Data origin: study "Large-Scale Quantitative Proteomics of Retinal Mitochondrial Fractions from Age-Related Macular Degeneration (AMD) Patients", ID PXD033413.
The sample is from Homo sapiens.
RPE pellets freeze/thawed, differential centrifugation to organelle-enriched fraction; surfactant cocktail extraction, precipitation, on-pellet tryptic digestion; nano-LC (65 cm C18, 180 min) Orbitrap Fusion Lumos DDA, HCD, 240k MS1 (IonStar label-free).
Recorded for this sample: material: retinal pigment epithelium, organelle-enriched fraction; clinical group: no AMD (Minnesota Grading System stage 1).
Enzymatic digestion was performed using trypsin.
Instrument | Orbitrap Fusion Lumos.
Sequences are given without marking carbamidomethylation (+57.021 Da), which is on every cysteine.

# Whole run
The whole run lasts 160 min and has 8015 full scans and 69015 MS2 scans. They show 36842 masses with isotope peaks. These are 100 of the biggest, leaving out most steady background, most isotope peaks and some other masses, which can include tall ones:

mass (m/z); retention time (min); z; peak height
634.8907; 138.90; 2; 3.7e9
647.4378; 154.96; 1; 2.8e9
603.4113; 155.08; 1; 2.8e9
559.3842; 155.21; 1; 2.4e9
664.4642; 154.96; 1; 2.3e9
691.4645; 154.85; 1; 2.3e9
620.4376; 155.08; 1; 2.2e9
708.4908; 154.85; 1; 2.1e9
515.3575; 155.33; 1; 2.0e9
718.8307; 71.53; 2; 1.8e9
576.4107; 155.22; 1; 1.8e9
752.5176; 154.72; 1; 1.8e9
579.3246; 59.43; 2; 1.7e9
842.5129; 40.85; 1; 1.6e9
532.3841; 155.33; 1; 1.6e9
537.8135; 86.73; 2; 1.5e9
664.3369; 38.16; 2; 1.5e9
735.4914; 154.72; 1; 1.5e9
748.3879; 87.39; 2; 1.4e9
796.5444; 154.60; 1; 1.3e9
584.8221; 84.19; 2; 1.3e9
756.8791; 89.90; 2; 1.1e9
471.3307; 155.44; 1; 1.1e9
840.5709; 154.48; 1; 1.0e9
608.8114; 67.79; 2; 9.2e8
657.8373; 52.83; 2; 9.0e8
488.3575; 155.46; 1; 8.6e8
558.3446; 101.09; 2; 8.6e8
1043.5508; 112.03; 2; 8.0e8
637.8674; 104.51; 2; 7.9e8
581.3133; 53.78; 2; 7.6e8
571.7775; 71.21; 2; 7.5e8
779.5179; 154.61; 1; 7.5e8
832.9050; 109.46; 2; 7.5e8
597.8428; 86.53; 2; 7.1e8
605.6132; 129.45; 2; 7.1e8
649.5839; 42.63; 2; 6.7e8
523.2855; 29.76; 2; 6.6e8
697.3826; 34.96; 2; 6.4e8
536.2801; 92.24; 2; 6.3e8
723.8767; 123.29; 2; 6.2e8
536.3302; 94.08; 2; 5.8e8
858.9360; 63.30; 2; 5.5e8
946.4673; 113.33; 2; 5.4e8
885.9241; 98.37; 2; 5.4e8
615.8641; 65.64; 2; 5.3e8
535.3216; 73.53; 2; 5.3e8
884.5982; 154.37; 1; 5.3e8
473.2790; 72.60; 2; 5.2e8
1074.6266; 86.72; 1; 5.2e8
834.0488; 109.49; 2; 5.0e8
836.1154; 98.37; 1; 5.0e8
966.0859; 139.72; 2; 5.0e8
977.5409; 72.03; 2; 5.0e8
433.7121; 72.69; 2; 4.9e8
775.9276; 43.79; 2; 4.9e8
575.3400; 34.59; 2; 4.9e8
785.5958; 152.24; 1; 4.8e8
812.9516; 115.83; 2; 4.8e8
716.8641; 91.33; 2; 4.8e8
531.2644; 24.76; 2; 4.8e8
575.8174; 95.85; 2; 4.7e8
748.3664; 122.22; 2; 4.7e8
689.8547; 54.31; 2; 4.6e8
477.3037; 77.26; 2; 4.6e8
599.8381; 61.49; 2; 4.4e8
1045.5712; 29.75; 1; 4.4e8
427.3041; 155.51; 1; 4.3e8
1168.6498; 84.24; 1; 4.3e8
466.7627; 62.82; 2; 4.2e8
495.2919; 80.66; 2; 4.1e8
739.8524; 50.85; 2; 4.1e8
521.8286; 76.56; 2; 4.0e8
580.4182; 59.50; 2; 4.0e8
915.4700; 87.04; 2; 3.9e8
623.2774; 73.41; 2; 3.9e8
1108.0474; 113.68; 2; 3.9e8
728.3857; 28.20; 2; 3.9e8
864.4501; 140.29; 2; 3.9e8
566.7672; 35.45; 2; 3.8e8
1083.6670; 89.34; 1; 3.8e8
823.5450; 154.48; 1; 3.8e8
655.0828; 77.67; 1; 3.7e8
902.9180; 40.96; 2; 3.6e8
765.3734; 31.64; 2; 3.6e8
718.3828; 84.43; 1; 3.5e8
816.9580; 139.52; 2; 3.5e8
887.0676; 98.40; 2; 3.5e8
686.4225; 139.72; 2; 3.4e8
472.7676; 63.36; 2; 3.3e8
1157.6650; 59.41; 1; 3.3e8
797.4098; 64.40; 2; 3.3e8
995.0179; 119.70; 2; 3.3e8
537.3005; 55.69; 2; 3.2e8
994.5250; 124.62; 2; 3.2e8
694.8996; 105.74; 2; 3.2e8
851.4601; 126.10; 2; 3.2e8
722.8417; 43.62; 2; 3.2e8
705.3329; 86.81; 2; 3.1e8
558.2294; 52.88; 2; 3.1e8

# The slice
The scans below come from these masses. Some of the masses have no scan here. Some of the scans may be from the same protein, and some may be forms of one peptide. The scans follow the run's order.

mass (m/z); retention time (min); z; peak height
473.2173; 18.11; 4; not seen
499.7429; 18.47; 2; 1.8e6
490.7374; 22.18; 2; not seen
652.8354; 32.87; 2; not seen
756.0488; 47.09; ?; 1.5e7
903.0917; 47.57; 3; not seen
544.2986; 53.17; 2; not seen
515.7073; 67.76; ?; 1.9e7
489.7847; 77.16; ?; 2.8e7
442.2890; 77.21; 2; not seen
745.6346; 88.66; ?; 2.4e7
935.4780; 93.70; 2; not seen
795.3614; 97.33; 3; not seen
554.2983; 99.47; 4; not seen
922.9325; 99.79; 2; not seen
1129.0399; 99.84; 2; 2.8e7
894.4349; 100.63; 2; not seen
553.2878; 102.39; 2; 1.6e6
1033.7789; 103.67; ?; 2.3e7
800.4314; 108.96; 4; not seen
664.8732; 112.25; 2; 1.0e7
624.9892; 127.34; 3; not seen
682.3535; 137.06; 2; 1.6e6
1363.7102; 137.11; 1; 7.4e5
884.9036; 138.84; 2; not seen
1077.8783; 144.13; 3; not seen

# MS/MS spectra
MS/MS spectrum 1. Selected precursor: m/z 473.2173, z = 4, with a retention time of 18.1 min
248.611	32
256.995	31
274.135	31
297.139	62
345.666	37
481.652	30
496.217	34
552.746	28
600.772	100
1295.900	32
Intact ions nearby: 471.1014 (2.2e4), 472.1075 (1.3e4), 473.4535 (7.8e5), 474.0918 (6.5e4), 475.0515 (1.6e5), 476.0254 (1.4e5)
Hits:
1. ERFAWALAMAGEDFEF, probability 0.60
2. another sequence or form, probability 0.40
Protein: DNA topoisomerase I, mitochondrial (TOP1MT, Q969P6), if the peptide is right
Interpreted peaks: {"b5++": 345.666}

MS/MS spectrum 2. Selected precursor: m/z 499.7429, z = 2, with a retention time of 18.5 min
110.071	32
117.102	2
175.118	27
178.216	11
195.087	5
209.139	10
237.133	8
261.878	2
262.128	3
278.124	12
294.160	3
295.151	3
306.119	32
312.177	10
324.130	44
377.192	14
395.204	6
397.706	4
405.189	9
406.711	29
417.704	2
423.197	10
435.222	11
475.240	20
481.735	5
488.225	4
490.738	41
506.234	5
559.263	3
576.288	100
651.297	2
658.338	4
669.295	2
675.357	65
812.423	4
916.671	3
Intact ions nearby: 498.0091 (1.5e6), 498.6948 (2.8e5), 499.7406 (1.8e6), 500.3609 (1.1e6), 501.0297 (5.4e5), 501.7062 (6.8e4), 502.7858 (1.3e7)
Hits:
1. EGHVTYHR, probability 0.99
Protein: Retinoid isomerohydrolase (RPE65, Q16518)
Interpreted peaks: {"imm(H)": 110.071, "y1": 175.118, "internal-GH": 195.087, "internal-HV-CO": 209.139, "internal-HV": 237.133, "y2-NH3": 295.151, "b3-H2O": 306.119, "y2": 312.177, "b3": 324.130, "a4": 395.204, "y6-H2O++": 397.706, "b4-H2O": 405.189, "y6++": 406.711, "b4": 423.197, "y7++": 435.222, "y3": 475.240, "precursor-H2O++": 490.738, "b5-H2O": 506.234, "y4-NH3": 559.263, "y4": 576.288, "b6-H2O": 669.295, "y5": 675.357, "y6": 812.423}

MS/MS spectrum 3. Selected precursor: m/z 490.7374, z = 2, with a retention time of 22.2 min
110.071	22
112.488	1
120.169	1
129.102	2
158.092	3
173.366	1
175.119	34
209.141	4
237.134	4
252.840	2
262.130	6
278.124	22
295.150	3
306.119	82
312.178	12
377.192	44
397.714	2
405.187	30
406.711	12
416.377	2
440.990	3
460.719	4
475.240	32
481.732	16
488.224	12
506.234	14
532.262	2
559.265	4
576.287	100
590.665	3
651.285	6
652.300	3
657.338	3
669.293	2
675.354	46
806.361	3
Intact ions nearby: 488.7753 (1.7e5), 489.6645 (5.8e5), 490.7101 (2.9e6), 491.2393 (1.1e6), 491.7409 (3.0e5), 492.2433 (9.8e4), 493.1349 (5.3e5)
Against scan 2, the neutral mass is about 18.01 Da lighter. Recurring here: that scan's y1, y2, y3, y4, y5 and y6++. Shifted by that mass: scan 2's b3 to 306.119, b4 to 405.187.
Hits:
1. (pyro)-EGHVTYHR, probability 0.75
2. another sequence or form, probability 0.25
Protein: Retinoid isomerohydrolase (RPE65, Q16518), if the peptide is right
Interpreted peaks: {"imm(H)": 110.071, "y1-NH3": 158.092, "y1": 175.119, "internal-HV-CO": 209.141, "internal-HV": 237.134, "a3": 278.124, "y2-NH3": 295.150, "b3": 306.119, "y2": 312.178, "a4": 377.192, "b4": 405.187, "y6++": 406.711, "y3": 475.240, "precursor-H2O++": 481.732, "b5-H2O": 488.224, "b5": 506.234, "y4-NH3": 559.265, "y4": 576.287, "b6-H2O": 651.285, "b6": 669.293, "y5": 675.354, "b7": 806.361}

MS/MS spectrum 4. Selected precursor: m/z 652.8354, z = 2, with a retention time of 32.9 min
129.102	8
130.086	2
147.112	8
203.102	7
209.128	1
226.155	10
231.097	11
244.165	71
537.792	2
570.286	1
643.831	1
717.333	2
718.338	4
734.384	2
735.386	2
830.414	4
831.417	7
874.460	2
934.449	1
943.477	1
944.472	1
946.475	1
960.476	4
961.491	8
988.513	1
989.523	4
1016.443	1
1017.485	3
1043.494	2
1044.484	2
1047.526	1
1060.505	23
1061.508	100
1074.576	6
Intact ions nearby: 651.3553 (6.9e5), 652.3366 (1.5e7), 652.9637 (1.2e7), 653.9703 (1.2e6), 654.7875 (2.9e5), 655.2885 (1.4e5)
Hits:
1. TEISFRPNDPK via the M+1 peak, probability 0.90
Protein: Sodium/potassium-transporting ATPase subunit beta-1 (ATP1B1, P05026)
Interpreted peaks: {"y1-H2O": 129.102, "y1-NH3": 130.086, "y1": 147.112, "a2": 203.102, "y2-H2O": 226.155, "b2": 231.097, "y2": 244.165, "y5": 570.286, "b6": 734.384, "b6 isotope": 735.386, "b9": 1060.505, "b9 isotope": 1061.508}

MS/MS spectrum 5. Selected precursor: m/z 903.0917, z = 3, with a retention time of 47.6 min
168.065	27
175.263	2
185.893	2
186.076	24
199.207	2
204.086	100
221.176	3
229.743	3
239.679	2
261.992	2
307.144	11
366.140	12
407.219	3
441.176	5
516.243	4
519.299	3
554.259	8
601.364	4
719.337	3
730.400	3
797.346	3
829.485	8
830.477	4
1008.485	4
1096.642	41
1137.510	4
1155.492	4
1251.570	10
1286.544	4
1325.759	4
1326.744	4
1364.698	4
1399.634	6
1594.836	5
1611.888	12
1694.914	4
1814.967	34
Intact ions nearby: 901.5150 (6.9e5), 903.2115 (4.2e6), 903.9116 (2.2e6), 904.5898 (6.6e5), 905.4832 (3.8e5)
Hits:
1. AN(HexNAc3Hex3)TTQPGIVEGGQVLK, probability 0.90
Protein: Integrin alpha-V (ITGAV, P06756)
Interpreted peaks: {"HexNAc-2H2O oxonium": 168.065, "HexNAc-H2O oxonium": 186.076, "HexNAc oxonium": 204.086, "HexHexNAc oxonium": 366.140, "b5": 516.243, "y6": 601.364, "y7": 730.400, "y8": 829.485, "y11": 1096.642, "y13": 1325.759, "Y0": 1611.888, "Y1": 1814.967}

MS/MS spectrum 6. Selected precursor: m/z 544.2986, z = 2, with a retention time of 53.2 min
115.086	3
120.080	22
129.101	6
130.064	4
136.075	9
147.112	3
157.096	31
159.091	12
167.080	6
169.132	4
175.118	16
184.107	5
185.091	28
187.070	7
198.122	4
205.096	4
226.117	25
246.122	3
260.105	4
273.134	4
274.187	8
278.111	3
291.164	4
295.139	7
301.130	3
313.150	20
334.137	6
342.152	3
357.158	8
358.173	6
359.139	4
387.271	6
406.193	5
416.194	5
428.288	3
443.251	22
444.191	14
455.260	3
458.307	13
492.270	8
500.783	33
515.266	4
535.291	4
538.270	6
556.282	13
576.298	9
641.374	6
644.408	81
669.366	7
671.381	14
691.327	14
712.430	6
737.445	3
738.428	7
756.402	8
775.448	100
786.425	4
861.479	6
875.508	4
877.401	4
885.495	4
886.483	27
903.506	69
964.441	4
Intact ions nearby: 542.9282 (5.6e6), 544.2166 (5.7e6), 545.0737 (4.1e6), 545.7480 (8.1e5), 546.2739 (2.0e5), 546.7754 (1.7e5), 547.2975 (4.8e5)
Hits:
1. SPQMVSAIVR, probability 0.99
Protein: Catenin beta-1 (CTNNB1, P35222)
Interpreted peaks: {"a2": 157.096, "b2-H2O": 167.080, "y1": 175.118, "b2": 185.091, "internal-PQ-CO": 198.122, "internal-PQ": 226.117, "internal-QM": 260.105, "y2": 274.187, "b3-H2O": 295.139, "b3": 313.150, "internal-PQM": 357.158, "y3": 387.271, "a4": 416.194, "y8-H2O++": 443.251, "b4": 444.191, "y4": 458.307, "y9-NH3++": 492.270, "y9++": 500.783, "precursor-H2O++": 535.291, "y6": 644.408, "y7": 775.448, "y8-H2O": 885.495, "y8-NH3": 886.483, "y8": 903.506}
Apparently also in the isolation window: NRPTSISWDGLDSGK (3+), giving y1 147.112, y3 291.164, y4 406.193, b5 556.282, y6 576.298, b6 669.366, y7 691.327, b7 756.402, y8 877.401, y9 964.441

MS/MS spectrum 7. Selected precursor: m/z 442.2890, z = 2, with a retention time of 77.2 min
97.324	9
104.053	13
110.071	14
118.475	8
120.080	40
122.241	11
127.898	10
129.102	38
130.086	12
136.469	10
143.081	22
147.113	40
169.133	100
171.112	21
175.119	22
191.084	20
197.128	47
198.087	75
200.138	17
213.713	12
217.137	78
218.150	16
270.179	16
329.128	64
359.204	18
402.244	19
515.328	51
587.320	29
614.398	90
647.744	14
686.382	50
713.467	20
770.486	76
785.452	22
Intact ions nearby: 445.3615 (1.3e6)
Hits:
1. LGVVLNLR, probability 0.99
Protein: Cytochrome P450 7B1 (CYP7B1, O75881)
Interpreted peaks: {"b2": 171.112, "y1": 175.119, "b3": 270.179, "y3": 402.244, "y4": 515.328, "y5": 614.398, "y6": 713.467, "y7": 770.486}

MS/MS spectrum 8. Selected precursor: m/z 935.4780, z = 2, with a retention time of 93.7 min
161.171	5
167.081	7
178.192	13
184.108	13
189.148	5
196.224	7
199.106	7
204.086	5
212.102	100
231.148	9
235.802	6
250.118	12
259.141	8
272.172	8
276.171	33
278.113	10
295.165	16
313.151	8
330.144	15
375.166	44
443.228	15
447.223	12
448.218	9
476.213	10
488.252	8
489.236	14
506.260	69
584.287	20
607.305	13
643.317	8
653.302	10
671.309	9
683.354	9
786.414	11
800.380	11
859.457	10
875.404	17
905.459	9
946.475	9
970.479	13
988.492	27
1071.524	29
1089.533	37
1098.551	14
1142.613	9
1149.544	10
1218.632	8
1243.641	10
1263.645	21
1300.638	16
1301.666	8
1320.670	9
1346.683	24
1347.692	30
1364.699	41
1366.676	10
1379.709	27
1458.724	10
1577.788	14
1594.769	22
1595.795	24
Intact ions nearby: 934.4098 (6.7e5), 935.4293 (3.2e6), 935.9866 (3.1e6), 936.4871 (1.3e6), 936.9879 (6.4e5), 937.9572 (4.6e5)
Hits:
1. FKPSYVHSFGLTPNYI, probability 0.90
Protein: Retinoid isomerohydrolase (RPE65, Q16518)
Interpreted peaks: {"b2-NH3": 259.141, "b2": 276.171, "y2": 295.165, "internal-TPN": 313.151, "internal-PNY": 375.166, "b4-NH3": 443.228, "internal-PSYV": 447.223, "internal-TPNY": 476.213, "y4-H2O": 488.252, "y4-NH3": 489.236, "y4": 506.260, "y5": 607.305, "internal-PSYVHS": 671.309, "b7": 859.457, "b8": 946.475, "b11": 1263.645, "b12-H2O": 1346.683, "b12-NH3": 1347.692, "b12": 1364.699, "y14-NH3": 1577.788, "y14": 1594.769}

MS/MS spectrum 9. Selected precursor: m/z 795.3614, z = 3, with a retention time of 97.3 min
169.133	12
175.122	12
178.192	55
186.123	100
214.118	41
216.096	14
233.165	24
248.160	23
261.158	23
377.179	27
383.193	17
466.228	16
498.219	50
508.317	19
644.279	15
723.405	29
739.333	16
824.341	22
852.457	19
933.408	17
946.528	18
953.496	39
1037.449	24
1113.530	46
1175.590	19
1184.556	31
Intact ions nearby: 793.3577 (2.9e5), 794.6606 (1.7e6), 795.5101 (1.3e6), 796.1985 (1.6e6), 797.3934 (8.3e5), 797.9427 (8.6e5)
Hits:
1. NVYPVGEDYYACTETNFITK, probability 0.99
Protein: Retinoid isomerohydrolase (RPE65, Q16518)
Interpreted peaks: {"a2": 186.123, "b2": 214.118, "internal-TN": 216.096, "internal-FI-CO": 233.165, "y2": 248.160, "internal-FI": 261.158, "b3": 377.179, "internal-PVGE": 383.193, "internal-PVGED": 498.219, "y4": 508.317, "y6": 723.405, "y7": 852.457, "y8": 953.496, "b9": 1037.449, "y9": 1113.530, "y10": 1184.556}

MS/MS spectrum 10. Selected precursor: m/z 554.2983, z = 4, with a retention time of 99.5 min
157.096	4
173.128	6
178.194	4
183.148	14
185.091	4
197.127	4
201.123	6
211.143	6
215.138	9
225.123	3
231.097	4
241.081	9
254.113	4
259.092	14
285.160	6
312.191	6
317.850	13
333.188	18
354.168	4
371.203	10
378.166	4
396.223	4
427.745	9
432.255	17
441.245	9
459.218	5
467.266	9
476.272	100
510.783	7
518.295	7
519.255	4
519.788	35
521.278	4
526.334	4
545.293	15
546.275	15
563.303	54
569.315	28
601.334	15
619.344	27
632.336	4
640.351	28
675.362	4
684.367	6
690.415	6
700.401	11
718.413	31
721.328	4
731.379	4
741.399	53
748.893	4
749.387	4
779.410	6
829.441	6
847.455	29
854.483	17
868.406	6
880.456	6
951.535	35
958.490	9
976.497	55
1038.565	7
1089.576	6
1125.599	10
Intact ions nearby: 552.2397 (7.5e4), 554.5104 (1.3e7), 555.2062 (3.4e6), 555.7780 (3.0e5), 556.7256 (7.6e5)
Hits:
1. KLFETVEELSSPLTAHVTGR, probability 0.99
Protein: Retinoid isomerohydrolase (RPE65, Q16518)
Interpreted peaks: {"internal-SP-CO": 157.096, "internal-TV-CO": 173.128, "internal-PL-CO": 183.148, "internal-SP": 185.091, "internal-LT-H2O": 197.127, "internal-TV": 201.123, "internal-PL": 211.143, "internal-LT": 215.138, "internal-ET": 231.097, "internal-EE-H2O": 241.081, "internal-EE": 259.092, "y5++": 285.160, "internal-PLT": 312.191, "y9+++": 317.850, "y3": 333.188, "y7++": 371.203, "internal-FET": 378.166, "y8++": 427.745, "y4": 432.255, "y9-H2O++": 467.266, "y9++": 476.272, "y10-H2O++": 510.783, "b4": 518.295, "y10++": 519.788, "b9++": 545.293, "y11++": 563.303, "y5": 569.315, "b5-H2O": 601.334, "b5": 619.344, "y6": 640.351, "y13-H2O++": 675.362, "y13++": 684.367, "a6": 690.415, "b6-H2O": 700.401, "b6": 718.413, "y7": 741.399, "y14++": 748.893, "b14-NH3++": 779.410, "b7-H2O": 829.441, "b7": 847.455, "y8": 854.483, "y9": 951.535, "b8-H2O": 958.490, "b8": 976.497, "y10": 1038.565, "b9": 1089.576, "y11": 1125.599}

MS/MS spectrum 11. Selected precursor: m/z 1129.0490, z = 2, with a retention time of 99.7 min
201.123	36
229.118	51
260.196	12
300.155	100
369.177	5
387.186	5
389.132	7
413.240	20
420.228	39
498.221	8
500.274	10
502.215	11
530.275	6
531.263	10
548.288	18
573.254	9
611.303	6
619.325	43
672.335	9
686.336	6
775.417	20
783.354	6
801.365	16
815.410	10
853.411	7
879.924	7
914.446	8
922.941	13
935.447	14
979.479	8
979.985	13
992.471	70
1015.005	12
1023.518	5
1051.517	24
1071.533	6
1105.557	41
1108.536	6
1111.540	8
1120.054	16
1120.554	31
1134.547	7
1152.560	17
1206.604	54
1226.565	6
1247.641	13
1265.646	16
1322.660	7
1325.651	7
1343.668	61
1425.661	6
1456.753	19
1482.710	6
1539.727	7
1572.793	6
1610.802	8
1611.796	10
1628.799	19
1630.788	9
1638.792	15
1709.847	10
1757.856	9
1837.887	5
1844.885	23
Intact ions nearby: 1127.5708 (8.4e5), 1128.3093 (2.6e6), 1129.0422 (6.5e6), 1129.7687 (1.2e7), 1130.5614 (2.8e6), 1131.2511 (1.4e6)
Hits:
1. DLALSEGDIHTLGCGVAQCLK, probability 0.99
Protein: Integrin alpha-V (ITGAV, P06756)
Interpreted peaks: {"a2": 201.123, "b2": 229.118, "y2": 260.196, "b3": 300.155, "internal-SEGD": 389.132, "b4": 413.240, "y3": 420.228, "b5": 500.274, "y4-H2O": 530.275, "y4-NH3": 531.263, "y4": 548.288, "b6-H2O": 611.303, "y5": 619.325, "y12++": 672.335, "b7": 686.336, "y7": 775.417, "b8-H2O": 783.354, "b8": 801.365, "b9": 914.446, "y17++": 922.941, "y8": 935.447, "y18++": 979.479, "y18++ isotope": 979.985, "y9": 992.471, "y19++": 1015.005, "a10": 1023.518, "b10": 1051.517, "y20++": 1071.533, "y10": 1105.557, "precursor-H2O++": 1120.054, "precursor-NH3++": 1120.554, "b11-H2O": 1134.547, "b11": 1152.560, "y11": 1206.604, "b12-H2O": 1247.641, "b12": 1265.646, "b13": 1322.660, "y12-H2O": 1325.651, "y12": 1343.668, "y13": 1456.753, "b14": 1482.710, "b15": 1539.727, "y15-H2O": 1610.802, "y15-NH3": 1611.796, "y15": 1628.799, "b16": 1638.792, "b17": 1709.847, "y16": 1757.856, "b18": 1837.887, "y17": 1844.885}

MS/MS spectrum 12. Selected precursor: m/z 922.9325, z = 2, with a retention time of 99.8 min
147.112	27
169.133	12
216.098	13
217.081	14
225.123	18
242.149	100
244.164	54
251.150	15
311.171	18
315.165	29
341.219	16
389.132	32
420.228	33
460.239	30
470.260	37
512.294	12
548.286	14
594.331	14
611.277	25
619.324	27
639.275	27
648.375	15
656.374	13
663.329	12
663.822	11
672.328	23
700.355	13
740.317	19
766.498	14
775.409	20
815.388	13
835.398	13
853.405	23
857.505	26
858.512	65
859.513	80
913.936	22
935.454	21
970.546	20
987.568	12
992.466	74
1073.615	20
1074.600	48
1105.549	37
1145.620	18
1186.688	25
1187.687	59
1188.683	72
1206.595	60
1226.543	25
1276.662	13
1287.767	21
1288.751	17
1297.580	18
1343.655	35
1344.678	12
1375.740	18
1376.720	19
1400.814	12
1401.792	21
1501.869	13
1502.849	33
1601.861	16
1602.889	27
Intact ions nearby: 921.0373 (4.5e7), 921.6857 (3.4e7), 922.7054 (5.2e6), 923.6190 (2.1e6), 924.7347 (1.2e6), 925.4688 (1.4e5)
Against scan 11, this peptide measures about 412.23 Da lighter. Recurring here: scan 11's y5, y7, y8, y9, y10, y11, y12 and y12++. Shifted by that mass: that scan's b8 to 389.132 (b4 here), b10 to 639.275 (b6 here), b11 to 740.317 (b7 here), b12 to 853.405 (b8 here), b16 to 1226.543 (b12 here).
Hits:
1. SEGDIHTLGCGVAQCLK, probability 0.99
Protein: Integrin alpha-V (ITGAV, P06756)
Interpreted peaks: {"y1": 147.112, "b2": 217.081, "b4": 389.132, "y3": 420.228, "y4": 548.286, "a6": 611.277, "y5": 619.324, "b6": 639.275, "y12-H2O++": 663.329, "y12-NH3++": 663.822, "y12++": 672.328, "b7": 740.317, "y7": 775.409, "b8-H2O": 835.398, "b8": 853.405, "precursor-H2O++": 913.936, "y8": 935.454, "y9": 992.466, "y10": 1105.549, "y11": 1206.595, "b12": 1226.543, "b13": 1297.580, "y12": 1343.655}

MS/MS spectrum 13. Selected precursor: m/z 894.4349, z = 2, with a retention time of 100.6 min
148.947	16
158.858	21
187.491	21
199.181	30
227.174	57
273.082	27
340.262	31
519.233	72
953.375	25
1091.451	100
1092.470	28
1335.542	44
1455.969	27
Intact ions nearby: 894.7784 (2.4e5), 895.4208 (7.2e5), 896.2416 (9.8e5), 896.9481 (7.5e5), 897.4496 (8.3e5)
Hits:
1. ILLLDEPTAGMDPCSR, probability 0.90
Protein: Cholesterol transporter ABCA5 (ABCA5, Q8WWZ7)
Interpreted peaks: {"a2": 199.181, "b2": 227.174, "b3": 340.262, "y4": 519.233, "y10": 1091.451, "y12": 1335.542}

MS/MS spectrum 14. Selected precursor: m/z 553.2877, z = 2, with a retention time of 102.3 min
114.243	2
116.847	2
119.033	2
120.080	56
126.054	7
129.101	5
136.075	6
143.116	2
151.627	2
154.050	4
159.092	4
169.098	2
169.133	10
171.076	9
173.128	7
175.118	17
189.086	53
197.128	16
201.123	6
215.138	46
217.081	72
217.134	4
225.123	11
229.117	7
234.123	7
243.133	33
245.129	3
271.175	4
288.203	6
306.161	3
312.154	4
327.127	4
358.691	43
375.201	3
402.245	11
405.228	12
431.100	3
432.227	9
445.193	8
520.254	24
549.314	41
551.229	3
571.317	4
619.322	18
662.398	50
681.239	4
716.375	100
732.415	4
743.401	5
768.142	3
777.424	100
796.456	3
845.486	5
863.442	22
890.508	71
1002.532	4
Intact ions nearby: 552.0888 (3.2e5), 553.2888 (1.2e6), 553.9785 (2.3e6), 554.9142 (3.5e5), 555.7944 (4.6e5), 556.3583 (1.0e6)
Hits:
1. ELFPVDVMR, probability 0.99
Protein: Isobutyryl-CoA dehydrogenase, mitochondrial (ACAD8, Q9UKU7)
Interpreted peaks: {"imm(F)": 120.080, "internal-PV-CO": 169.133, "y1": 175.118, "internal-PV": 197.128, "a2": 215.138, "internal-FP-CO": 217.134, "b2-H2O": 225.123, "b2": 243.133, "internal-FP": 245.129, "y2": 306.161, "internal-PVD": 312.154, "y6++": 358.691, "y3": 405.228, "y7++": 432.227, "y4": 520.254, "y5": 619.322, "y6": 716.375, "y7": 863.442}

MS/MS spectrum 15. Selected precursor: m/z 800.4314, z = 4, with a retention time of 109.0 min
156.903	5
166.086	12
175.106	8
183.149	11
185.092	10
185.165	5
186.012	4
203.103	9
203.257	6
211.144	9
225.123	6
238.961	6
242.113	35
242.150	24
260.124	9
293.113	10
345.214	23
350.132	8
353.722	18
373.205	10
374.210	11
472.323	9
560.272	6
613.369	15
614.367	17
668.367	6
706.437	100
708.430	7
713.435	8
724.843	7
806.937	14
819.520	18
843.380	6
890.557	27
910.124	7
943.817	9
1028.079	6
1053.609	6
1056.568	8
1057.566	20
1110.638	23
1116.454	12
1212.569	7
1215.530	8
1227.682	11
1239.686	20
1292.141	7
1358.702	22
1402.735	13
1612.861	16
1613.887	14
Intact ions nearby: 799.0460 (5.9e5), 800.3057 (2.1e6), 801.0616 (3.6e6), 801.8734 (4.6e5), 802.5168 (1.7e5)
Hits: not identified
Several fragments fit a peptide of similar m/z: TTGIVM(ox)DSGDGVTHTVPIYEGYALPHAILR (4+), giving b2 203.103, b3 260.124, y4 472.323, y6 706.437, y7 819.520, y8 890.557, y10 1110.638, y11 1239.686

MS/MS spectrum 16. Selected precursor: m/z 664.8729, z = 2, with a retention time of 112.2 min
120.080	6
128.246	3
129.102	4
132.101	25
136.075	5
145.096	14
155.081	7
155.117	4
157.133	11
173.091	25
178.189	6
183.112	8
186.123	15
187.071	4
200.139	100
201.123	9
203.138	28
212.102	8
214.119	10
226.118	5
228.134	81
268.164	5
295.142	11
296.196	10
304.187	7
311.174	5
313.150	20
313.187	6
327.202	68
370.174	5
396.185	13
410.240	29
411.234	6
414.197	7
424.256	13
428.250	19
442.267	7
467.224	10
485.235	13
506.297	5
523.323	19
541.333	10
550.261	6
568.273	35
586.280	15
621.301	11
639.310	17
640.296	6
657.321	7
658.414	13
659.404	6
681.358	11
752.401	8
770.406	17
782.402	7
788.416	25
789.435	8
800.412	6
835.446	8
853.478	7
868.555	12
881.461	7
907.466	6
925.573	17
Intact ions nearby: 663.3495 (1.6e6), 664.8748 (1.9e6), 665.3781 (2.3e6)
Hits:
1. NLVTLPNTTATAI, probability 0.99
Protein: Retinoid isomerohydrolase (RPE65, Q16518)
Interpreted peaks: {"y1": 132.101, "internal-TA-CO": 145.096, "internal-TA-H2O": 155.081, "internal-TA": 173.091, "internal-VT-H2O": 183.112, "a2": 200.139, "internal-VT": 201.123, "y2": 203.138, "internal-PN": 212.102, "b2": 228.134, "internal-PNT-H2O": 295.142, "y3": 304.187, "internal-PNT": 313.150, "b3": 327.202, "b4-H2O": 410.240, "internal-PNTT": 414.197, "b4": 428.250, "internal-PNTTA": 485.235, "b5-H2O": 523.323, "b5": 541.333, "internal-PNTTAT": 586.280, "y8-H2O": 770.406, "y8": 788.416, "b8": 853.478}

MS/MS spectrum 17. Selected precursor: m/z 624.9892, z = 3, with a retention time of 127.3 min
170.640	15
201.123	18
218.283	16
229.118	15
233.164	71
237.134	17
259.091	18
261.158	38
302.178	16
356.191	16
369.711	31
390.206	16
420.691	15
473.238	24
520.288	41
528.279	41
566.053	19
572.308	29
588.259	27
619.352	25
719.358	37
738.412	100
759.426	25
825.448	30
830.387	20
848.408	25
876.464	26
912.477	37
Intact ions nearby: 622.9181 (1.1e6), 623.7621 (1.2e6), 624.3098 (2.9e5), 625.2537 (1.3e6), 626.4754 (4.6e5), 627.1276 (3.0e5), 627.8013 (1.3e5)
Hits:
1. LFETVEELSSPLTAHVT, probability 0.99
Protein: Retinoid isomerohydrolase (RPE65, Q16518)
Interpreted peaks: {"y2-H2O": 201.123, "internal-VE": 229.118, "a2": 233.164, "internal-HV": 237.134, "internal-EE": 259.091, "b2": 261.158, "y3": 356.191, "y7++": 369.711, "b3": 390.206, "b4-H2O": 473.238, "internal-PLTAH": 520.288, "y5": 528.279, "b5-H2O": 572.308, "internal-PLTAHV": 619.352, "b6": 719.358, "y7": 738.412, "y8": 825.448, "b7-H2O": 830.387, "b7": 848.408, "y9": 912.477}

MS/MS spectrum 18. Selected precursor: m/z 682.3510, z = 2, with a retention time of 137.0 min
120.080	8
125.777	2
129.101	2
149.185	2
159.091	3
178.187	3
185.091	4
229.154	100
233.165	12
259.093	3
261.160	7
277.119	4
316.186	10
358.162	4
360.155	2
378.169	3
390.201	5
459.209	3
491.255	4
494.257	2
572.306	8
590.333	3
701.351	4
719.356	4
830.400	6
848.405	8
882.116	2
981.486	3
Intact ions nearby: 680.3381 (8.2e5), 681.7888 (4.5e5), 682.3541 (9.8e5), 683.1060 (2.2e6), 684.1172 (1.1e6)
Relative to scan 17, this peptide measures about 509.26 Da lighter. Shared peaks include that scan's b2, b3, b6 and b7. Shifted by that mass: that scan's y7 to 229.154 (y2 here), y8 to 316.186 (y3 here).
Hits:
1. LFETVEELSSPL, probability 0.99
Protein: Retinoid isomerohydrolase (RPE65, Q16518)
Interpreted peaks: {"imm(F)": 120.080, "internal-SP": 185.091, "y2": 229.154, "a2": 233.165, "internal-EE": 259.093, "b2": 261.160, "internal-FE": 277.119, "y3": 316.186, "internal-VEE": 358.162, "internal-FET-H2O": 360.155, "internal-FET": 378.169, "b3": 390.201, "internal-ETVE": 459.209, "b4": 491.255, "b5-H2O": 572.306, "b6-H2O": 701.351, "b6": 719.356, "b7-H2O": 830.400, "b7": 848.405}

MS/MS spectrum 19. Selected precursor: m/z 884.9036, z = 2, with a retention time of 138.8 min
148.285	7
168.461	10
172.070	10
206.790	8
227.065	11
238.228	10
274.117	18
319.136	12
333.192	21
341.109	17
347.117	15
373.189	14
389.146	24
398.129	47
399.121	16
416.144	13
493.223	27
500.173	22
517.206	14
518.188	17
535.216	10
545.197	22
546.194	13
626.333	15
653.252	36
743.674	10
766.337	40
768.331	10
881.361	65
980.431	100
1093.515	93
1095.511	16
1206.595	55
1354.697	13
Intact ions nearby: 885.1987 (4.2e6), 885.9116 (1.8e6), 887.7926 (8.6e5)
Hits:
1. EDNGFLIVDLCCWK, probability 0.99
Protein: Retinoid isomerohydrolase (RPE65, Q16518)
Interpreted peaks: {"internal-NG": 172.070, "b2-H2O": 227.065, "y2": 333.192, "b3-H2O": 341.109, "internal-CW": 347.117, "internal-DLC": 389.146, "b4-H2O": 398.129, "b4": 416.144, "y3": 493.223, "b5-H2O": 545.197, "y4": 653.252, "y5": 766.337, "y6": 881.361, "y7": 980.431, "y8": 1093.515, "y9": 1206.595}

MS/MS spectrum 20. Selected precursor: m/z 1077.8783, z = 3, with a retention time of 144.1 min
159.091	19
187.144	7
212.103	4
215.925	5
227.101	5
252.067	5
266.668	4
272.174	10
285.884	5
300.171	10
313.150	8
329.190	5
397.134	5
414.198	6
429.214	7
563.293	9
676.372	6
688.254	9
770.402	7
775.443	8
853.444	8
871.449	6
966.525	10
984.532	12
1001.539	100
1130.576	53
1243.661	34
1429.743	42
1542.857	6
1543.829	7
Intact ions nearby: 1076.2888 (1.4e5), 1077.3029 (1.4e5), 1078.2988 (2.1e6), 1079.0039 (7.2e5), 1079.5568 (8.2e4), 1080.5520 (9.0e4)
Hits:
1. TLPNTTATAILCSDETIWLEPEVLFSGPR, probability 0.90
Protein: Retinoid isomerohydrolase (RPE65, Q16518)
Interpreted peaks: {"imm(W)": 159.091, "a2": 187.144, "internal-PN": 212.103, "internal-EP": 227.101, "y2": 272.174, "internal-IW": 300.171, "internal-PNT": 313.150, "y3": 329.190, "internal-PNTT": 414.198, "internal-WLE": 429.214, "y5": 563.293, "y6": 676.372, "y7": 775.443, "b9-H2O": 853.444, "b9": 871.449, "b10-H2O": 966.525, "b10": 984.532, "y9": 1001.539, "y10": 1130.576, "y11": 1243.661, "y12": 1429.743}

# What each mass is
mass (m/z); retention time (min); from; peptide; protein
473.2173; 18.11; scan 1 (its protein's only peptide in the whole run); ERFAWALAMAGEDFEF (uncertain); TOP1MT, if the peptide is right (rests on one peptide)
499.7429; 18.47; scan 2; EGHVTYHR; RPE65
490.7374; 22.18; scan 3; (pyro)-EGHVTYHR (uncertain); RPE65, if the peptide is right
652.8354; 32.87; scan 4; TEISFRPNDPK via the M+1 peak; ATP1B1
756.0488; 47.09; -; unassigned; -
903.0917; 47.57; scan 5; AN(HexNAc3Hex3)TTQPGIVEGGQVLK; ITGAV
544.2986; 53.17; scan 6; SPQMVSAIVR; CTNNB1
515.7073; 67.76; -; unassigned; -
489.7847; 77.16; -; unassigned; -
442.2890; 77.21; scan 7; LGVVLNLR; CYP7B1
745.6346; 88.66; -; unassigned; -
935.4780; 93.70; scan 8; FKPSYVHSFGLTPNYI; RPE65
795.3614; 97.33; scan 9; NVYPVGEDYYACTETNFITK; RPE65
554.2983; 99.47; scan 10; KLFETVEELSSPLTAHVTGR; RPE65
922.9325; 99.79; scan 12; SEGDIHTLGCGVAQCLK; ITGAV
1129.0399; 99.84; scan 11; DLALSEGDIHTLGCGVAQCLK; ITGAV
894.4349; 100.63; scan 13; ILLLDEPTAGMDPCSR; ABCA5
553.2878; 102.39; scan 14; ELFPVDVMR; ACAD8
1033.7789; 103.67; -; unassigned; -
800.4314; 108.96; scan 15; unassigned; -
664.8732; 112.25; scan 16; NLVTLPNTTATAI; RPE65
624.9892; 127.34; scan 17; LFETVEELSSPLTAHVT; RPE65
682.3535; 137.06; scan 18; LFETVEELSSPL; RPE65
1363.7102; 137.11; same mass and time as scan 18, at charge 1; LFETVEELSSPL; RPE65
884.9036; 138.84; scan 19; EDNGFLIVDLCCWK; RPE65
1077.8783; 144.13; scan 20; TLPNTTATAILCSDETIWLEPEVLFSGPR; RPE65

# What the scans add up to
- Scans 2, 8, 9, 10, 16, 17, 18, 19 and 20: 9 peptides of Retinoid isomerohydrolase (RPE65, Q16518). These scans cover residues 14-33, 74-81, 135-154, 235-250, 319-332 and 382-413 of its 533 residues. Scan 3 may belong here too.
- Scans 5, 11 and 12: 3 peptides of Integrin alpha-V (ITGAV, P06756). These scans cover residues 73-88 and 891-911 of its 1048 residues.